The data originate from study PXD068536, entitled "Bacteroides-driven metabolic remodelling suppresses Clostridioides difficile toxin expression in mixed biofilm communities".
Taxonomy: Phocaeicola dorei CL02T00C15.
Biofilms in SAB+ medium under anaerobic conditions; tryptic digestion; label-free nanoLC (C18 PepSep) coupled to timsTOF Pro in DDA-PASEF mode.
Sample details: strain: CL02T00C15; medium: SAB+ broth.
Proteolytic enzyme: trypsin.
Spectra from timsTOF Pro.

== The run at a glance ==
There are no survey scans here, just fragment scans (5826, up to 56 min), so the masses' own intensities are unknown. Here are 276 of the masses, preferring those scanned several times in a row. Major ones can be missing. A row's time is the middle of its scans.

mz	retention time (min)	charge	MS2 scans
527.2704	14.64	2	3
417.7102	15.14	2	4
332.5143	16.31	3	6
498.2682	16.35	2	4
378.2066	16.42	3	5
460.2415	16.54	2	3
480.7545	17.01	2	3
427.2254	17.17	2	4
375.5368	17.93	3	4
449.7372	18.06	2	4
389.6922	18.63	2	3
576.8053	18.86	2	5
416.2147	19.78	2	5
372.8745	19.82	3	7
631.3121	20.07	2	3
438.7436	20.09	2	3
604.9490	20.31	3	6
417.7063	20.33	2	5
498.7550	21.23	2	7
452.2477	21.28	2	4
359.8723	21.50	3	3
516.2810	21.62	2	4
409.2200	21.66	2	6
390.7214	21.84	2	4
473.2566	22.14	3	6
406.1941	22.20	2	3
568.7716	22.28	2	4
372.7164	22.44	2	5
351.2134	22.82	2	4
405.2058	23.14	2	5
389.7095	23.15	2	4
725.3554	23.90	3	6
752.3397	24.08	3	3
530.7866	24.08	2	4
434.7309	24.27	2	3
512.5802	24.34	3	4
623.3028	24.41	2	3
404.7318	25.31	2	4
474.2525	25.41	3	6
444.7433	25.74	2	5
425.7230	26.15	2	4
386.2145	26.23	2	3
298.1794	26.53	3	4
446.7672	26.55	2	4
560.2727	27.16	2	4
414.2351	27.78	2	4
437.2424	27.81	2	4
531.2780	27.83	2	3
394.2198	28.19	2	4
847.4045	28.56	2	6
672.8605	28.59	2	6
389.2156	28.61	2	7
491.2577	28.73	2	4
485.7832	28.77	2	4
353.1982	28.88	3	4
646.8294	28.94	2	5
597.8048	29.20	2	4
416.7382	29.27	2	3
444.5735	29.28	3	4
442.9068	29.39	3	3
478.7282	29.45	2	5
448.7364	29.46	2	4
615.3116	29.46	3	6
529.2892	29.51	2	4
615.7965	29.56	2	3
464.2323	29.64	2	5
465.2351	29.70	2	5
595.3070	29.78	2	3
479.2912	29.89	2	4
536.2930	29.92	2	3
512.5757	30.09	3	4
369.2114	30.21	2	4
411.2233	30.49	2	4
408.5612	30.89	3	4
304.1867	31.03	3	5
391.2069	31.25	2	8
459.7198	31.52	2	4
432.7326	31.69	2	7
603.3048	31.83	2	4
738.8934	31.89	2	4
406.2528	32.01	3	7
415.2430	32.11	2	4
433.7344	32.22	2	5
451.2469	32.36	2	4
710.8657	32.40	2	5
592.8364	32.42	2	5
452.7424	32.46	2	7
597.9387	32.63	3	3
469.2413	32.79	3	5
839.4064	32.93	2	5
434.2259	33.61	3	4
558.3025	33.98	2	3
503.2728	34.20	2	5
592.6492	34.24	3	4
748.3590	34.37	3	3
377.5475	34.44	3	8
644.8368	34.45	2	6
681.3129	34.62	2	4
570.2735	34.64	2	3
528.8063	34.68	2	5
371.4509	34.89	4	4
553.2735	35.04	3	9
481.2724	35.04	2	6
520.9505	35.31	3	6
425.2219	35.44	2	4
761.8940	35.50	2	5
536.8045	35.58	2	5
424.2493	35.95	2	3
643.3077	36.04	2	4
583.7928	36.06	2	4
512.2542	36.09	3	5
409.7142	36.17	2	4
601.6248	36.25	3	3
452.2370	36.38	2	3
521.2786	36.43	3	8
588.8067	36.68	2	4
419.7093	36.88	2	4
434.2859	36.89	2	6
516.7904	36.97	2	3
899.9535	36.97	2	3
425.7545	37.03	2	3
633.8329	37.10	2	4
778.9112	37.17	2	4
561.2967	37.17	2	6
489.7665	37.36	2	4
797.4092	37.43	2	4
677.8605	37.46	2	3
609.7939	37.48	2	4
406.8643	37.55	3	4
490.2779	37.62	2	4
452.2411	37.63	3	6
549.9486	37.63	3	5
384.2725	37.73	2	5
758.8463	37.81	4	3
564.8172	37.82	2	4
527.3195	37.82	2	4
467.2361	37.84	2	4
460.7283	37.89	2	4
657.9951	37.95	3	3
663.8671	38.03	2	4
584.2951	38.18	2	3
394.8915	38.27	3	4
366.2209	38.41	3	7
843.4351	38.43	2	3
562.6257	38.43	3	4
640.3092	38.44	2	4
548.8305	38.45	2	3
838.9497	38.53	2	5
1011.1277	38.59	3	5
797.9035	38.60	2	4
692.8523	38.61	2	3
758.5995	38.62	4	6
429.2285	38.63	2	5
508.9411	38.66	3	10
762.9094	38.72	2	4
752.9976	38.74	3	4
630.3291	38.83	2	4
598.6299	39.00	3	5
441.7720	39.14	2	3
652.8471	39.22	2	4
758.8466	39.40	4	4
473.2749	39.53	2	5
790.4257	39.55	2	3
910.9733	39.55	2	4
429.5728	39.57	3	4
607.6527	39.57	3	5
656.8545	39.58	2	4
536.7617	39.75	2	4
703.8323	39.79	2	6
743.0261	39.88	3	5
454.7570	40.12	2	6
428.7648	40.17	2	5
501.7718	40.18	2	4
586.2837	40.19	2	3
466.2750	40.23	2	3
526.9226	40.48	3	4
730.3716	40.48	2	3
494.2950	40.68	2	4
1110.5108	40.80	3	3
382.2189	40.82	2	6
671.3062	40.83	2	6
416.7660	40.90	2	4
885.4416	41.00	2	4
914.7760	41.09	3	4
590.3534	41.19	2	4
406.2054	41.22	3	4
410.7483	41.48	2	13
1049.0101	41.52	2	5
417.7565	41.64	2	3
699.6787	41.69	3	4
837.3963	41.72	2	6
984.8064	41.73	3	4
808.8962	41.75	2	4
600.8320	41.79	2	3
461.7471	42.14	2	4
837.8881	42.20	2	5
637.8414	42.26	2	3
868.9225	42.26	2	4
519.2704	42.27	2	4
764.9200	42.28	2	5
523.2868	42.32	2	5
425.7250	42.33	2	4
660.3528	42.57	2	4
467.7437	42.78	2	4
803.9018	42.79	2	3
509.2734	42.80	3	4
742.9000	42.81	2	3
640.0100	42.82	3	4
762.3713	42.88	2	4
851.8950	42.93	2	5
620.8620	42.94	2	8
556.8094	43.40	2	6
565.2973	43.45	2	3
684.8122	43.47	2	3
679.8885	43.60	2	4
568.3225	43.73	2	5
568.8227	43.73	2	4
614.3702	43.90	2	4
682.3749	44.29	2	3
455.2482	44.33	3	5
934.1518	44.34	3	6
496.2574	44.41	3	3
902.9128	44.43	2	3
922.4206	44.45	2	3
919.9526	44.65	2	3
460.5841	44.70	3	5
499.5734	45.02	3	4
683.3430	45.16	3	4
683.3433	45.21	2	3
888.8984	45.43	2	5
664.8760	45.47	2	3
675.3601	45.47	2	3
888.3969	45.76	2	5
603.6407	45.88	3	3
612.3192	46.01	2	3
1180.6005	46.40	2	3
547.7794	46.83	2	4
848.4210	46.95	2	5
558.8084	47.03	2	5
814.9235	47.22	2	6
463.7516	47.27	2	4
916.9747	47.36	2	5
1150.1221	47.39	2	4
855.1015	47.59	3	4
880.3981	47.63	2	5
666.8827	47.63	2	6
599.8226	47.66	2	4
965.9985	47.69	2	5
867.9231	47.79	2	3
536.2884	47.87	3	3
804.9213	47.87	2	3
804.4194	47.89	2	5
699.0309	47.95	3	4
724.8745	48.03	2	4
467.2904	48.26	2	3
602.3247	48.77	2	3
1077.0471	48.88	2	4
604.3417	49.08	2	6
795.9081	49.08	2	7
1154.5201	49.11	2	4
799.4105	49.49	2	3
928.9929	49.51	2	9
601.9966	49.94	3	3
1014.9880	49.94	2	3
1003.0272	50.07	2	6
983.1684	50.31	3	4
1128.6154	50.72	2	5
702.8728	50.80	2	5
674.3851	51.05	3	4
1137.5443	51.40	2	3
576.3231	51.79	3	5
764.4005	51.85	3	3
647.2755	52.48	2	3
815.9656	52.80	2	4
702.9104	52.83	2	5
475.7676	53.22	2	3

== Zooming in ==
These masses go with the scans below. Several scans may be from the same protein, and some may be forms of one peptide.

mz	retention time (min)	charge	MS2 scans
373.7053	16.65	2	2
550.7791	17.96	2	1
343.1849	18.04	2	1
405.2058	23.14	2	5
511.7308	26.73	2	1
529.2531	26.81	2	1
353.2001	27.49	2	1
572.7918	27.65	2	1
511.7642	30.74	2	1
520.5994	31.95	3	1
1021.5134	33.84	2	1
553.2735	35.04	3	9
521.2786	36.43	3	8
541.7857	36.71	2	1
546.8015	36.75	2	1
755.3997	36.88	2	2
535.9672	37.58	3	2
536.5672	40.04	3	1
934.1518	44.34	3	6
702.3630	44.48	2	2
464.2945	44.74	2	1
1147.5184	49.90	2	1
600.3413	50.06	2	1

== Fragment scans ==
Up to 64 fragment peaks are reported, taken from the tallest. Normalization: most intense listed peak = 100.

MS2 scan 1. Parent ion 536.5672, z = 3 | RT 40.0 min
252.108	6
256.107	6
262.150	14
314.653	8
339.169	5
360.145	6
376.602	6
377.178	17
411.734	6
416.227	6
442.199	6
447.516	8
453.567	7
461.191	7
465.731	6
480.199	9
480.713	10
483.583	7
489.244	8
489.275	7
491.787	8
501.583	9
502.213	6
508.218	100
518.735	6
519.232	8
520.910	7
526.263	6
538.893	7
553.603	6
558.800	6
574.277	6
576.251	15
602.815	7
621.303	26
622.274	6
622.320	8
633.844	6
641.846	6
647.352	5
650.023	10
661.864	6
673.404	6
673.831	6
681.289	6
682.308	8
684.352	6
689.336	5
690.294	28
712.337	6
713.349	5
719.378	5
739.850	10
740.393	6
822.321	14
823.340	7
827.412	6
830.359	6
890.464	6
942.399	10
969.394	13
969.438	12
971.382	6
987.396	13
Candidate sequences:
1. EVGGHGGMDFIMDSR - 90%
From: Gfo/Idh/MocA family oxidoreductase (QNN11_06760, A0AA95HX65)
Fragment assignments:
mz,ion
262.150,y2 +SR
377.178,y3 +D
508.218,y4 +M
621.303,y5 +I
442.199,y7(2+) +DF
690.294,y13(2+)
987.396,b10
681.289,y13-H2O(2+)
519.232,b6-H2O
576.251,b7-H2O
822.321,b9-H2O
969.394,b10-H2O
252.108,internal GGH

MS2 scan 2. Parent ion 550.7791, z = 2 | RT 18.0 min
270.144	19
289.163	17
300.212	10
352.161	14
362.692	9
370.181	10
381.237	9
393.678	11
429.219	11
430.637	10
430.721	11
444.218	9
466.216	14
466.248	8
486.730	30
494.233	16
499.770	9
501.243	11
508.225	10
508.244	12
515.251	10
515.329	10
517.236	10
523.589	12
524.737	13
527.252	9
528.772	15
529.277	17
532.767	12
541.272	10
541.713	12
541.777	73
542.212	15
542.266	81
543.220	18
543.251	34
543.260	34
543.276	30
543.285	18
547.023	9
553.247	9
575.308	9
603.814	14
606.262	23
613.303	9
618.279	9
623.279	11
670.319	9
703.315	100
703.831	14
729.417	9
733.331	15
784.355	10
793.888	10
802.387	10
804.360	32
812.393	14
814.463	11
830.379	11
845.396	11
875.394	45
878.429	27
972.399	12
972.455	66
Candidate sequences:
1. KPATPGMENR - 99%
From: Cytosol non-specific dipeptidase (QNN11_06165, A0AA95HWH5)
Fragment assignments:
mz,ion
289.163,y2 +NR
606.262,y5 +GME
703.315,y6 +P
352.161,y6(2+)
804.360,y7 +T
875.394,y8 +A
972.455,y9 +P
486.730,y9(2+)
812.393,b8
393.678,y7-H2O(2+)
541.777,precursor-H2O(2+)
542.266,precursor-NH3(2+)
270.144,internal PAT

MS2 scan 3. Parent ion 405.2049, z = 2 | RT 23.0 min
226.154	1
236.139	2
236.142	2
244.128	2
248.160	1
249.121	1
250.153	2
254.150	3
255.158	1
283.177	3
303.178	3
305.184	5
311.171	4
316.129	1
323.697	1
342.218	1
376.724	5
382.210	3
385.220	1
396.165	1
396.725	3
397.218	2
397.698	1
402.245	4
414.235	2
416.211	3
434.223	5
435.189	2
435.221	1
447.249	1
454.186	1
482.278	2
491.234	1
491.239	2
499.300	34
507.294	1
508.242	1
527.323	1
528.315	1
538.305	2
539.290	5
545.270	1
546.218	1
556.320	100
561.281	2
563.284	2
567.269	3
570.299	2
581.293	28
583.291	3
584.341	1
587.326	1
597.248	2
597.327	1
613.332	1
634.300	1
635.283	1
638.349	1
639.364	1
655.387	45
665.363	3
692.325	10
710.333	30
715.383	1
Candidate sequences:
1. VEFEGTK - 99%
From: Calycin-like domain-containing protein (CE91St7_02860, A0A076IZW6)
Fragment assignments:
mz,ion
248.160,y2 +TK
305.184,y3 +G
434.223,y4 +E
581.293,y5 +F
710.333,y6 +E
416.211,y4-H2O
563.284,y5-H2O
692.325,y6-H2O
435.189,internal FEGT

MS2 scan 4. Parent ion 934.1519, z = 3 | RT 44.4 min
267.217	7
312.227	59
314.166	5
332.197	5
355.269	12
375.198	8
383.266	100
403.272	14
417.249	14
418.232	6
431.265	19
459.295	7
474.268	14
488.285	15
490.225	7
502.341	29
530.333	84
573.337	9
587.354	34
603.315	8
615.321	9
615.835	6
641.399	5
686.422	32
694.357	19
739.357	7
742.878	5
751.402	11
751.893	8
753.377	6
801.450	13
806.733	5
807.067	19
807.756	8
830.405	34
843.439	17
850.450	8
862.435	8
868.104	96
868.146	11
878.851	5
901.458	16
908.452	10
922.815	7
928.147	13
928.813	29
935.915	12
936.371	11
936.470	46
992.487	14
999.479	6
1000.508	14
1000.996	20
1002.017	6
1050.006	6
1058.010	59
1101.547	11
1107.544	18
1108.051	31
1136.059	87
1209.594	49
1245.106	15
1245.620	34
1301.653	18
Candidate sequences:
1. VVLAFGVDQGEGQLSAKPELENTAAEK - 99%
From: Uncharacterized protein (F2Y51_23845, A0A6A1I893)
Fragment assignments:
mz,ion
418.232,y4
1101.547,y10
615.321,y11(2+) +K
694.357,y13(2+) +SA
843.439,y16(2+) +GQL
936.470,y18(2+) +GE
1000.508,y19(2+) +Q
1058.010,y20(2+) +D
1107.544,y21(2+) +V
1136.059,y22(2+) +G
1209.594,y23(2+) +F
1245.106,y24(2+) +A
830.405,y24(3+)
1301.653,y25(2+) +L
868.104,y25(3+)
312.227,b3 +VVL
383.266,b4 +A
530.333,b5 +F
587.354,b6 +G
686.422,b7 +V
801.450,b8 +D
850.450,b17(2+)
355.269,a4
502.341,a5
928.147,precursor-H2O(3+)
332.197,internal LAF
431.265,internal VLAF
1108.051,y21(2+) isotope

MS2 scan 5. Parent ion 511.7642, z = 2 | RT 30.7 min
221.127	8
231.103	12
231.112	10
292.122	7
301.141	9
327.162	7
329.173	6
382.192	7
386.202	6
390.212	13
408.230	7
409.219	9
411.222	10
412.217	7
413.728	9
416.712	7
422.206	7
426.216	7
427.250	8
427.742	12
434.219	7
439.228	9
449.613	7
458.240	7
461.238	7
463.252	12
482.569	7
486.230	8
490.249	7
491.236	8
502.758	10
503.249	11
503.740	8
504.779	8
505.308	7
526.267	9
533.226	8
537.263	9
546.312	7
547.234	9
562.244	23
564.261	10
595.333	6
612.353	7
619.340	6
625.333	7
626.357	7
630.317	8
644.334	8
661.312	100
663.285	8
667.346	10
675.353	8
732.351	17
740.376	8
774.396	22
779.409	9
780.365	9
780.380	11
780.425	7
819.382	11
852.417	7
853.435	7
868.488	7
Candidate sequences:
1. FTIPENSSK - 90%
From: Outer membrane protein beta-barrel domain-containing protein (E1J06_17455, A0AAX2R7I1)
Fragment assignments:
mz,ion
564.261,y5
661.312,y6 +P
774.396,y7 +I
547.234,y5-NH3
231.112,b2-H2O
221.127,a2
502.758,precursor-H2O(2+)
503.249,precursor-NH3(2+)

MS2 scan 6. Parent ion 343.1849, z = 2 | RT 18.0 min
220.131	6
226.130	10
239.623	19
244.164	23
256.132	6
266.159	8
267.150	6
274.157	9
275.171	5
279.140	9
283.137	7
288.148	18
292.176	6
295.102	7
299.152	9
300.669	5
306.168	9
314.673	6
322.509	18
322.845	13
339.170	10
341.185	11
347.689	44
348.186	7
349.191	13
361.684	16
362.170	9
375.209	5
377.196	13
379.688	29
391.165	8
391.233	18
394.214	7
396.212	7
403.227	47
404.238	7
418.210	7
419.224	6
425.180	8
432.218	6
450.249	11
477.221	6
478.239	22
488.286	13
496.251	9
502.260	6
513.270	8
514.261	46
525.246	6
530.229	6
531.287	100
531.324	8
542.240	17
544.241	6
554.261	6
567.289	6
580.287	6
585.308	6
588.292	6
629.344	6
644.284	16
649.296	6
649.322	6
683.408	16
Candidate sequences:
1. GPGAVER - 85%
From: Gfo/Idh/MocA family oxidoreductase (QNN11_06760, A0AA95HX65)
Fragment assignments:
mz,ion
403.227,y3 +VER
531.287,y5 +GA
314.673,y6(2+) +P
283.137,b4
513.270,y5-H2O
514.261,y5-NH3

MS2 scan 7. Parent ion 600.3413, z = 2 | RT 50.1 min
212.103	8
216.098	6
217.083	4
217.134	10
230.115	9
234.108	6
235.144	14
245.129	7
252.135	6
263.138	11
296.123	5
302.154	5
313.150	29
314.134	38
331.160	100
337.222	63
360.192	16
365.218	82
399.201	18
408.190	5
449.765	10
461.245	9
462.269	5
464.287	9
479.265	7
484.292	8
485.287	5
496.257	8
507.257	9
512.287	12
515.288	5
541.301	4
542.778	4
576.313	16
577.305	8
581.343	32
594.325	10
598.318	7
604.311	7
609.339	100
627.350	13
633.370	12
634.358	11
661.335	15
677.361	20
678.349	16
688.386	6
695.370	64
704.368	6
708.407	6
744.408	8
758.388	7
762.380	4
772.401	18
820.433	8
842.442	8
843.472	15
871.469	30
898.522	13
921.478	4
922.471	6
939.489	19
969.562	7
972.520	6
Candidate sequences:
1. MVAPILDELAK - 90%
From: Thioredoxin (trxA, A0A5M5ZW57)
Fragment assignments:
mz,ion
688.386,y6
898.522,y8 +PI
449.765,y8(2+)
969.562,y9 +A
485.287,y9(2+)
302.154,b3 +MVA
399.201,b4 +P
512.287,b5 +I
484.292,a5

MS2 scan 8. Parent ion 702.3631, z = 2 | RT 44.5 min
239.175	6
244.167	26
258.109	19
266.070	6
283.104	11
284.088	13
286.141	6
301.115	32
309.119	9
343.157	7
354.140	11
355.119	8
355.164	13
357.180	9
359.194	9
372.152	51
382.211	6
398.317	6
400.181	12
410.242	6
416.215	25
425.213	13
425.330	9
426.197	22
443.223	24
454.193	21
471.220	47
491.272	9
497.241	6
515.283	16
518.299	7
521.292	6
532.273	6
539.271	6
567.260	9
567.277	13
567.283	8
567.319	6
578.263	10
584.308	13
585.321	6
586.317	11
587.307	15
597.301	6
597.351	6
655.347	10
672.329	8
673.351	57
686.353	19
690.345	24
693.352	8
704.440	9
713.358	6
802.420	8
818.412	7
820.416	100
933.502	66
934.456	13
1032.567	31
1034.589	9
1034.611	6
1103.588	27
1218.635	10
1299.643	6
Candidate sequences:
1. NADAVLFSAVGDPK - 99%
From: 3-isopropylmalate dehydrogenase (leuB, A0AA95KPQ2)
Fragment assignments:
mz,ion
244.167,y2 +PK
359.194,y3 +D
416.215,y4 +G
515.283,y5 +V
586.317,y6 +A
673.351,y7 +S
820.416,y8 +F
933.502,y9 +L
1032.567,y10 +V
1103.588,y11 +A
1218.635,y12 +D
301.115,b3 +NAD
372.152,b4 +A
471.220,b5 +V
584.308,b6 +L
818.412,b8 +FS
655.347,y7-H2O
802.420,y8-H2O
283.104,b3-H2O
284.088,b3-NH3
354.140,b4-H2O
355.119,b4-NH3
454.193,b5-NH3
567.277,b6-NH3
713.358,b7-H2O
443.223,a5
693.352,precursor-H2O(2+)
258.109,internal ADA
286.141,internal DAV
357.180,internal ADAV

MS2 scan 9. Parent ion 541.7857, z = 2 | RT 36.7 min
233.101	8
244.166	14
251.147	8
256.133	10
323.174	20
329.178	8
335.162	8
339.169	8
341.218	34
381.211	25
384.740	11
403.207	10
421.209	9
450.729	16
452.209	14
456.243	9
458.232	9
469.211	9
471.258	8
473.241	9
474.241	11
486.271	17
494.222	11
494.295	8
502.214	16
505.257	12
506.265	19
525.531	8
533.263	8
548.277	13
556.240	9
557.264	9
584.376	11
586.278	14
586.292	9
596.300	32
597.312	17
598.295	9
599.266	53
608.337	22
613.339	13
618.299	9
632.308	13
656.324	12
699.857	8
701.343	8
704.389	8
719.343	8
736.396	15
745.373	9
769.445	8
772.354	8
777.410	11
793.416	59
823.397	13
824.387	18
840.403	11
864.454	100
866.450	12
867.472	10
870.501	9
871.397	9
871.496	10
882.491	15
Candidate sequences:
1. AFAGQNISFK - 99%
From: TonB-dependent receptor (DWW04_02465, A0A412ZKY8)
Fragment assignments:
mz,ion
381.211,y3 +SFK
494.295,y4 +I
608.337,y5 +N
736.396,y6 +Q
793.416,y7 +G
864.454,y8 +A
506.265,y9(2+) +F
772.354,b8-NH3

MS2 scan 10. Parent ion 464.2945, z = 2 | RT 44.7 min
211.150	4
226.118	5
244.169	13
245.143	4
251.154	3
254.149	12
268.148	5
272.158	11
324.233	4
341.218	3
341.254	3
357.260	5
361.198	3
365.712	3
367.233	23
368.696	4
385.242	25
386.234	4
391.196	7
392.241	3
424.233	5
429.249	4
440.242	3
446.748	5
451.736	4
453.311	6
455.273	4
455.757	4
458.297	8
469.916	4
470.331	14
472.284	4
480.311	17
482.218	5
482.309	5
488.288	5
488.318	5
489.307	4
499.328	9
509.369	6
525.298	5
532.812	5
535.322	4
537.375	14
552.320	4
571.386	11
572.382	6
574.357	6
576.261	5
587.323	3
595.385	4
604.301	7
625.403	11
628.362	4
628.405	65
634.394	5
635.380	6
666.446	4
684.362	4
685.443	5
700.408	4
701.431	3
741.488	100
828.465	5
Candidate sequences:
1. SVLGLTIPK - 99%
From: Gfo/Idh/MocA family oxidoreductase (QNN11_06760, A0AA95HX65)
Fragment assignments:
mz,ion
244.169,y2 +PK
458.297,y4 +TI
571.386,y5 +L
628.405,y6 +G
741.488,y7 +L

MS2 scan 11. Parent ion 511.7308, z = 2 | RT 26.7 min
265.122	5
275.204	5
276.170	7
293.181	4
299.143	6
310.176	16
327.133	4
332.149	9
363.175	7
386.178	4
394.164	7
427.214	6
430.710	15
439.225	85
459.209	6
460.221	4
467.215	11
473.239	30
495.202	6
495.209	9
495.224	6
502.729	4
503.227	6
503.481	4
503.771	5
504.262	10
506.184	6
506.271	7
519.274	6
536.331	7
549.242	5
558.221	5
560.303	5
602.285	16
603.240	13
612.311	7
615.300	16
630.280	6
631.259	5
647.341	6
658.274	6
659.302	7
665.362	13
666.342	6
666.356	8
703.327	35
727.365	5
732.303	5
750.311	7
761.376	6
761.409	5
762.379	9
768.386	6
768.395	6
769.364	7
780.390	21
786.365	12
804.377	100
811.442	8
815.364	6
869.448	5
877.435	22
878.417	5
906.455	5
Candidate sequences:
1. SMTTEYYK - 99%
From: DUF3836 domain-containing protein (FSA04_02825, A0A5C6K1L8)
Fragment assignments:
mz,ion
310.176,y2 +YK
473.239,y3 +Y
602.285,y4 +E
703.327,y5 +T
804.377,y6 +T
786.365,y6-H2O
459.209,y7-H2O(2+)
502.729,precursor-H2O(2+)
495.209,internal TTEY

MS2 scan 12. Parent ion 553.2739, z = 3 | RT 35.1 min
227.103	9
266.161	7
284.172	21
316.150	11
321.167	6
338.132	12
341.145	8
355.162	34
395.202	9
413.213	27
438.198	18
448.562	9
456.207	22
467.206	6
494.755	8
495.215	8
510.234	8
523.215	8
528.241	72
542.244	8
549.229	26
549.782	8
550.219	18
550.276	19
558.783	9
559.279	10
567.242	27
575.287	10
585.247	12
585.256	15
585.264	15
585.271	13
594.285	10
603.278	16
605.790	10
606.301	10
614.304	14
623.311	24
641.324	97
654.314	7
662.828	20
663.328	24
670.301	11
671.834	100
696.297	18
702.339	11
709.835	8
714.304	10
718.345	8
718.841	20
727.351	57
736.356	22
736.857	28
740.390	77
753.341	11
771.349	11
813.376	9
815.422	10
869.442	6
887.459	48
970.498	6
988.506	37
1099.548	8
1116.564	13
Candidate sequences:
1. SVEPEQTFVIDEHK - 99%
From: Uncharacterized protein (F2Y51_23845, A0A6A1I893)
Fragment assignments:
mz,ion
284.172,y2 +HK
413.213,y3 +E
528.241,y4 +D
641.324,y5 +I
321.167,y5(2+)
740.390,y6 +V
887.459,y7 +F
988.506,y8 +T
494.755,y8(2+)
1116.564,y9 +Q
558.783,y9(2+)
623.311,y10(2+) +E
671.834,y11(2+) +P
736.356,y12(2+) +E
316.150,b3 +SVE
542.244,b5 +PE
670.301,b6 +Q
771.349,b7 +T
266.161,y2-H2O
395.202,y3-H2O
510.234,y4-H2O
869.442,y7-H2O
970.498,y8-H2O
1099.548,y9-NH3
549.782,y9-H2O(2+)
550.276,y9-NH3(2+)
614.304,y10-H2O(2+)
662.828,y11-H2O(2+)
727.351,y12-H2O(2+)
753.341,b7-H2O
227.103,internal EP
355.162,internal PEQ
456.207,internal PEQT
495.215,internal IDEH
603.278,internal PEQTF
702.339,internal PEQTFV
663.328,y11-H2O(2+) isotope
736.857,y12(2+) isotope

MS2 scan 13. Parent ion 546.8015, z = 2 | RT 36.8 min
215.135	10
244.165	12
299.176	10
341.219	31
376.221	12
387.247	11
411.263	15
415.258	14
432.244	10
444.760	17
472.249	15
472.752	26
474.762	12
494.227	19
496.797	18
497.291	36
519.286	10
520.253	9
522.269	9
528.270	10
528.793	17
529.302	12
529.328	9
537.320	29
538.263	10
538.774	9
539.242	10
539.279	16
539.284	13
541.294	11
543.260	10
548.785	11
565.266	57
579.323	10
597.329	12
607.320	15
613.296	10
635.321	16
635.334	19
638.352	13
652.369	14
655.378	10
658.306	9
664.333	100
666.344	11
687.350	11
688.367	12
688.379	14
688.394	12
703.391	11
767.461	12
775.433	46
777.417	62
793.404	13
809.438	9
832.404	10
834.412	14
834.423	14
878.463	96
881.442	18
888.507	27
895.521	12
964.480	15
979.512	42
Candidate sequences:
1. ITTLVAMDTK - 99%
From: Gfo/Idh/MocA family oxidoreductase (QNN11_06760, A0AA95HX65)
Fragment assignments:
mz,ion
494.227,y4
565.266,y5 +A
664.333,y6 +V
777.417,y7 +L
878.463,y8 +T
979.512,y9 +T
411.263,b4-H2O
415.258,internal TTLV

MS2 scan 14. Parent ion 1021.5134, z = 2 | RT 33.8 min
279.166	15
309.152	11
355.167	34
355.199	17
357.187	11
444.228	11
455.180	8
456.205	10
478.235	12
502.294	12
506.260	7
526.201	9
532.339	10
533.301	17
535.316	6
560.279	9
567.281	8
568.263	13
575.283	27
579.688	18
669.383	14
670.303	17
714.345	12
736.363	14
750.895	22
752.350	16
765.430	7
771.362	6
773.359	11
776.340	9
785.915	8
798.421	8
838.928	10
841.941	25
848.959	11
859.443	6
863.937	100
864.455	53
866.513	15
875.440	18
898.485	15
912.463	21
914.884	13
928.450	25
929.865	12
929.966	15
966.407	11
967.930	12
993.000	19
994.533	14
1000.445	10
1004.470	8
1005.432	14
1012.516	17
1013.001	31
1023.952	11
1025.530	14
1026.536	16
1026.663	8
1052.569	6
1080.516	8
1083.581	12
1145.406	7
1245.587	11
Against scan 12, this peptide measures about 384.21 Da heavier. The peaks in common include scan 12's b6 and b7. Shifted by that mass, divided by the ion's charge: scan 12's y4 to 912.463 (y7 here), y5 to 1025.530 (y8 here), y9(2+) to 750.895 (y12(2+) here), y11(2+) to 863.937 (y14(2+) here), y12(2+) to 928.450 (y15(2+) here).
Candidate sequences:
1. SVEPEQTFVIDEHKEVR - 99%
From: Uncharacterized protein (F2Y51_23845, A0A6A1I893)
Fragment assignments:
mz,ion
912.463,y7
1025.530,y8 +I
750.895,y12(2+)
863.937,y14(2+) +PE
928.450,y15(2+) +E
670.303,b6
771.362,b7 +T
1245.587,b11
1000.445,b9-NH3
1012.516,precursor-H2O(2+)
1013.001,precursor-NH3(2+)
456.205,internal PEQT
1026.536,y8 isotope

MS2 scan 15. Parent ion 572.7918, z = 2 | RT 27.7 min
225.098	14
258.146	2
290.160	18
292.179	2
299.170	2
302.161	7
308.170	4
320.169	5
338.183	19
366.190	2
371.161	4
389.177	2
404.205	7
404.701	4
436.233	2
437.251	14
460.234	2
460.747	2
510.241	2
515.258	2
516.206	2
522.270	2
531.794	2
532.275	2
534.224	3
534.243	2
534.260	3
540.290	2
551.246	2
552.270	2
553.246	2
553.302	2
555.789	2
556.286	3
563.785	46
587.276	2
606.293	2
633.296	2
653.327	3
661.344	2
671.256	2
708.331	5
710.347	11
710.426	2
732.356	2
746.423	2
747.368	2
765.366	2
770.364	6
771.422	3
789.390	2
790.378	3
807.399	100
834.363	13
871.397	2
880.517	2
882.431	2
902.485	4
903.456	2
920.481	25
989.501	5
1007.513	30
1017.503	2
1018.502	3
Candidate sequences:
1. HSLPGTDYVR - 99%
From: HDIG domain-containing protein (DWW04_20365, A0A412YV01)
Fragment assignments:
mz,ion
437.251,y3 +YVR
552.270,y4 +D
653.327,y5 +T
710.347,y6 +G
807.399,y7 +P
404.205,y7(2+)
920.481,y8 +L
460.747,y8(2+)
1007.513,y9 +S
225.098,b2 +HS
338.183,b3 +L
708.331,b7
871.397,b8 +Y
534.260,y4-H2O
789.390,y7-H2O
790.378,y7-NH3
902.485,y8-H2O
903.456,y8-NH3
989.501,y9-H2O
320.169,b3-H2O
563.785,precursor-H2O(2+)
534.224,internal PGTDY

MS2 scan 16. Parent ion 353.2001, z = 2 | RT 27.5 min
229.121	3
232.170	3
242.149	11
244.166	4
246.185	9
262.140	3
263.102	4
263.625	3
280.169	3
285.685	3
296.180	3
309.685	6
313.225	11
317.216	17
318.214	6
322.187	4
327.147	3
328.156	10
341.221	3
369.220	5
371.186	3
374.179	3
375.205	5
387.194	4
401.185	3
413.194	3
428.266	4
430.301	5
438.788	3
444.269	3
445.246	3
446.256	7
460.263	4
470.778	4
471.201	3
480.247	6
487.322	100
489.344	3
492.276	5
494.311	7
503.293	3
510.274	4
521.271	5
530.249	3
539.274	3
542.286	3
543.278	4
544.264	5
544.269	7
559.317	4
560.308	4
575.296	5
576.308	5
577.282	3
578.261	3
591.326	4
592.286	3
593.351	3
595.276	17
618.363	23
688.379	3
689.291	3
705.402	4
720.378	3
Candidate sequences:
1. SMGIAVK - 99%
From: Large ribosomal subunit protein uL11 (rplK, A0AA95HTA9)
Fragment assignments:
mz,ion
317.216,y3 +AVK
430.301,y4 +I
487.322,y5 +G
244.166,y5(2+)
618.363,y6 +M
309.685,y6(2+)
242.149,internal GIA

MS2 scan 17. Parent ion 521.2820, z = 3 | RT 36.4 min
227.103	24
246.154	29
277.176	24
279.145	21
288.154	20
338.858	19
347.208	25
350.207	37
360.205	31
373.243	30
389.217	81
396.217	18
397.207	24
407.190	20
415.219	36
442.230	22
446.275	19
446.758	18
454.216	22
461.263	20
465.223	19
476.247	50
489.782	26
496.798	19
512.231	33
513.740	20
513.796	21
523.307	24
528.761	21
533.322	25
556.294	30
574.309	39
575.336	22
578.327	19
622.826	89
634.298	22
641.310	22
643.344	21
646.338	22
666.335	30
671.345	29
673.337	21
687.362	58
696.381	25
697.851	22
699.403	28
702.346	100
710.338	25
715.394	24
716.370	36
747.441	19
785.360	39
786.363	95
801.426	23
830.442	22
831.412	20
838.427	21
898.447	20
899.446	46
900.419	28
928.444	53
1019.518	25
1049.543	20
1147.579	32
Candidate sequences:
1. VAFKPYKSPEPEGL - 90%
From: Uncharacterized protein (F2Y51_23845, A0A6A1I893)
Fragment assignments:
mz,ion
415.219,y4
641.310,y6 +PE
1019.518,y9 +YKS
446.275,b4
461.263,b8(2+)
574.309,b10(2+) +PE
622.826,b11(2+) +P
687.362,b12(2+) +E
397.207,y4-H2O
710.338,y7-H2O
838.427,y8-H2O

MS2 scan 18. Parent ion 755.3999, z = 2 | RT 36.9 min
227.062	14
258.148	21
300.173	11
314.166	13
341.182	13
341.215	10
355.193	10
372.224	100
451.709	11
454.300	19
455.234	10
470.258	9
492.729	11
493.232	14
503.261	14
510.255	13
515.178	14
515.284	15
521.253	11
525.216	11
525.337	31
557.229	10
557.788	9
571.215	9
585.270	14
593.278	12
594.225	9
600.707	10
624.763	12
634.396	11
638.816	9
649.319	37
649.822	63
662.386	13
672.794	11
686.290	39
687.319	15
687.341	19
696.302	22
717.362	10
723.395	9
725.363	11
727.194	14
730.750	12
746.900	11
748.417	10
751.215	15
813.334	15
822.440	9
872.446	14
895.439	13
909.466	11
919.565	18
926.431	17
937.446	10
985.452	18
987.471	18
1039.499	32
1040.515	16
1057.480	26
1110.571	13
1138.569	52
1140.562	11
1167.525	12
Candidate sequences:
1. VILQAHMDMVPQK - 99%
From: Cytosol non-specific dipeptidase (QNN11_06165, A0AA95HWH5)
Fragment assignments:
mz,ion
372.224,y3 +PQK
717.362,y6 +DMV
985.452,y8 +HM
493.232,y8(2+)
649.319,y11(2+) +LQA
454.300,b4
525.337,b5 +A
662.386,b6 +H
1039.499,b9 +MDM
1138.569,b10 +V
355.193,y3-NH3
1167.525,y10-NH3
634.396,a6
1110.571,a10

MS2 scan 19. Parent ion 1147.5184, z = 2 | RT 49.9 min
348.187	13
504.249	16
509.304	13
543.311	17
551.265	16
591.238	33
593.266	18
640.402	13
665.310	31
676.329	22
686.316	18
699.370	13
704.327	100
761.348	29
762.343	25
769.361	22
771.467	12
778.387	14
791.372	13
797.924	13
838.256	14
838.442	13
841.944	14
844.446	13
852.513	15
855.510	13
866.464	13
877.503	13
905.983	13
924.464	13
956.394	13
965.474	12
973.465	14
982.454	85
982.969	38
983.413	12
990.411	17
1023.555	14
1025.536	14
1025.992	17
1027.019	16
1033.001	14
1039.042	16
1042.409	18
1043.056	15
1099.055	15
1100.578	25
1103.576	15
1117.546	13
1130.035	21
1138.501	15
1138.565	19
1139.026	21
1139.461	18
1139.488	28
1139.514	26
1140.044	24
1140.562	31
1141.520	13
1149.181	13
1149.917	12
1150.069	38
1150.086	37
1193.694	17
Candidate sequences: not identified

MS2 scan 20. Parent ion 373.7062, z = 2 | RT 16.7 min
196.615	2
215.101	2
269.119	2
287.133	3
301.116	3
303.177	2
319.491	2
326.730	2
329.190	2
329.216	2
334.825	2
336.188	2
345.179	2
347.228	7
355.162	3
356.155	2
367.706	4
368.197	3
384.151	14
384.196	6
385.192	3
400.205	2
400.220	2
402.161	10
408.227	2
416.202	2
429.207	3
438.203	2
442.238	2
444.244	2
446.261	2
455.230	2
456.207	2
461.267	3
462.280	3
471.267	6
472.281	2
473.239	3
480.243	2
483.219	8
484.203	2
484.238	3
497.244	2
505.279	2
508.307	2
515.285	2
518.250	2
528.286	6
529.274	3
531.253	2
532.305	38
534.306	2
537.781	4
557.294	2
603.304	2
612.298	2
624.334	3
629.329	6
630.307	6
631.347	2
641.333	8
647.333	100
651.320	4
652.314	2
Candidate sequences:
1. VDANTVK - 95%
From: Calycin-like domain-containing protein (CE91St7_02860, A0A076IZW6)
Fragment assignments:
mz,ion
347.228,y3 +TVK
461.267,y4 +N
532.305,y5 +A
647.333,y6 +D
215.101,b2 +VD
329.216,y3-H2O
444.244,y4-NH3
515.285,y5-NH3
629.329,y6-H2O
630.307,y6-NH3
483.219,b5-H2O
484.203,b5-NH3
287.133,internal ANT
402.161,internal DANT

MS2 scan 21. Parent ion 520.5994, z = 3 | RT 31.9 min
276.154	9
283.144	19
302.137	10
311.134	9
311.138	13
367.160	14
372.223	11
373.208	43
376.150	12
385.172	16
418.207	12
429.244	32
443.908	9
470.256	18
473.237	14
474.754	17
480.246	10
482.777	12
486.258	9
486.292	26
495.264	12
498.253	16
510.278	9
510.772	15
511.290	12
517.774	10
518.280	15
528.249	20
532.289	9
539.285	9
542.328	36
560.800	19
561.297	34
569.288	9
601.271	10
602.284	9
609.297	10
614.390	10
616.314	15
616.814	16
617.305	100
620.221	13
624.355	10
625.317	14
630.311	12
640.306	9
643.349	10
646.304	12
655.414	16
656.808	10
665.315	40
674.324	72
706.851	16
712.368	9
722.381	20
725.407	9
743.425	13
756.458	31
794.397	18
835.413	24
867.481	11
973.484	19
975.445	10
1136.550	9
Candidate sequences:
1. FYETALGLHESHR - 90%
From: Lactoylglutathione lyase (GKD17_09035, A0A858XLJ3)
Fragment assignments:
mz,ion
528.249,y4
665.315,y5 +H
835.413,y7 +GL
418.207,y7(2+)
474.754,y8(2+) +L
510.278,y9(2+) +A
560.800,y10(2+) +T
625.317,y11(2+) +E
706.851,y12(2+) +Y
311.138,b2 +FY
616.314,y11-H2O(2+)
616.814,y11-NH3(2+)
283.144,a2
302.137,internal ETA

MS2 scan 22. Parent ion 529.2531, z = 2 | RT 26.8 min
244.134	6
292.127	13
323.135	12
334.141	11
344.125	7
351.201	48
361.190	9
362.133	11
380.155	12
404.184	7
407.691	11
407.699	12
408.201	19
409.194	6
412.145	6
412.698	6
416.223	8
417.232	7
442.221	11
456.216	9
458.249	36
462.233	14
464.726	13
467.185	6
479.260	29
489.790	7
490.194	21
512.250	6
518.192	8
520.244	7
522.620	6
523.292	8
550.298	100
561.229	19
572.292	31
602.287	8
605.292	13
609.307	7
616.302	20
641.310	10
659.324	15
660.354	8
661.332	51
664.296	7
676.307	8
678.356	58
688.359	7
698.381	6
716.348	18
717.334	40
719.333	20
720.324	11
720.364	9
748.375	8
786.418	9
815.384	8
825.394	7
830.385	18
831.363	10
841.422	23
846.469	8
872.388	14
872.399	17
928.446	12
Candidate sequences:
1. ESYQAQFGK - 99%
From: Cytosol non-specific dipeptidase (QNN11_06165, A0AA95HWH5)
Fragment assignments:
mz,ion
351.201,y3 +FGK
479.260,y4 +Q
550.298,y5 +A
678.356,y6 +Q
841.422,y7 +Y
928.446,y8 +S
464.726,y8(2+)
462.233,y4-NH3
661.332,y6-NH3
412.698,y7-NH3(2+)
456.216,y8-NH3(2+)
362.133,b3-H2O
490.194,b4-H2O
561.229,b5-H2O
520.244,precursor-H2O(2+)
292.127,internal YQ
Looks chimeric with: EPNGSNPWR (2+, m/z 528.75): y3 458.249, y4 572.292, y5 659.324, y6 716.348, y7 830.385

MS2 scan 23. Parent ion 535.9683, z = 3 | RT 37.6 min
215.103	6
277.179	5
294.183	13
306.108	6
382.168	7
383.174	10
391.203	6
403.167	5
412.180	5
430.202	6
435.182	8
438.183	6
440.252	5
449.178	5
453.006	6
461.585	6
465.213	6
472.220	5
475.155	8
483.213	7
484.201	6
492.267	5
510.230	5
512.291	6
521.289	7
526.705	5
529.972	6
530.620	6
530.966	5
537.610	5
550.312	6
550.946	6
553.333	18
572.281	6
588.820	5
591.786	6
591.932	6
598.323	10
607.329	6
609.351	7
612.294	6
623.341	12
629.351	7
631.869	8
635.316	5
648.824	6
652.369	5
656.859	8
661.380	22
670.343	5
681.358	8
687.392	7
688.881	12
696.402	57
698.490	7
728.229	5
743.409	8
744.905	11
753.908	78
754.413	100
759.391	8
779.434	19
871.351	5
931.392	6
Candidate sequences:
1. VDANTVKVELKDFK - 90%
From: Calycin-like domain-containing protein (CE91St7_02860, A0A076IZW6)
Fragment assignments:
mz,ion
294.183,y2 +FK
779.434,y6
553.333,y9(2+) +VKV
696.402,y12(2+) +ANT
753.908,y13(2+) +D
215.103,b2 +VD
656.859,b12(2+)
391.203,y3-H2O
652.369,y11-NH3(2+)
687.392,y12-H2O(2+)
744.905,y13-H2O(2+)
382.168,b4-H2O
483.213,b5-H2O
484.201,b5-NH3
529.972,precursor-H2O(3+)
754.413,y13(2+) isotope

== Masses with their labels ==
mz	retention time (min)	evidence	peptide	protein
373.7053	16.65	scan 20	VDANTVK	Calycin-like domain-containing protein (A0A076IZW6)
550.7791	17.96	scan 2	KPATPGMENR	Cytosol non-specific dipeptidase (A0AA95HWH5)
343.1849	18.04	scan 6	GPGAVER	Gfo/Idh/MocA family oxidoreductase (A0AA95HX65)
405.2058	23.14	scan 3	VEFEGTK	Calycin-like domain-containing protein (A0A076IZW6)
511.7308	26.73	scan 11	SMTTEYYK	DUF3836 domain-containing protein (A0A5C6K1L8)
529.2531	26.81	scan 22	ESYQAQFGK	Cytosol non-specific dipeptidase (A0AA95HWH5)
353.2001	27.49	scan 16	SMGIAVK	rplK
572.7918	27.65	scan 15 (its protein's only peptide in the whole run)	HSLPGTDYVR	HDIG domain-containing protein (A0A412YV01) (rests on one peptide)
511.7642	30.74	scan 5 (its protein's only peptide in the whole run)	FTIPENSSK	Outer membrane protein beta-barrel domain-containing protein (A0AAX2R7I1) (rests on one peptide)
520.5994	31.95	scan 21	FYETALGLHESHR	Lactoylglutathione lyase (A0A858XLJ3)
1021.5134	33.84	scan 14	SVEPEQTFVIDEHKEVR	Uncharacterized protein (A0A6A1I893)
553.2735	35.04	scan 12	SVEPEQTFVIDEHK	Uncharacterized protein (A0A6A1I893)
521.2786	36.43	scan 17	VAFKPYKSPEPEGL	Uncharacterized protein (A0A6A1I893)
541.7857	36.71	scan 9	AFAGQNISFK	TonB-dependent receptor (A0A412ZKY8)
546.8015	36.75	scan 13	ITTLVAMDTK	Gfo/Idh/MocA family oxidoreductase (A0AA95HX65)
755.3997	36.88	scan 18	VILQAHMDMVPQK	Cytosol non-specific dipeptidase (A0AA95HWH5)
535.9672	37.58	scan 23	VDANTVKVELKDFK	Calycin-like domain-containing protein (A0A076IZW6)
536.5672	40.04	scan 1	EVGGHGGMDFIMDSR	Gfo/Idh/MocA family oxidoreductase (A0AA95HX65)
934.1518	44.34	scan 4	VVLAFGVDQGEGQLSAKPELENTAAEK	Uncharacterized protein (A0A6A1I893)
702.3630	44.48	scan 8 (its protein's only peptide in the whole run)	NADAVLFSAVGDPK	leuB (rests on one peptide)
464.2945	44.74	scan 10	SVLGLTIPK	Gfo/Idh/MocA family oxidoreductase (A0AA95HX65)
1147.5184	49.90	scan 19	no label	-
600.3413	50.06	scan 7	MVAPILDELAK	trxA

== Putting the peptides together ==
- Scans 1, 6, 10 and 13: 4 peptides of Gfo/Idh/MocA family oxidoreductase (QNN11_06760, A0AA95HX65). These scans cover residues 56-64, 79-85, 280-289 and 410-424 of its 521 residues.
- Scans 2, 18 and 22: 3 peptides of Cytosol non-specific dipeptidase (QNN11_06165, A0AA95HWH5). These scans cover residues 59-68, 71-83 and 413-421 of its 486 residues.
- Scans 3, 20 and 23: 3 peptides of Calycin-like domain-containing protein (CE91St7_02860, A0A076IZW6). These scans cover residues 62-75 and 147-153 of its 153 residues.
- Scans 4, 12, 14 and 17: 4 peptides of Uncharacterized protein (F2Y51_23845, A0A6A1I893). These scans cover residues 51-77 and 117-147 of its 147 residues.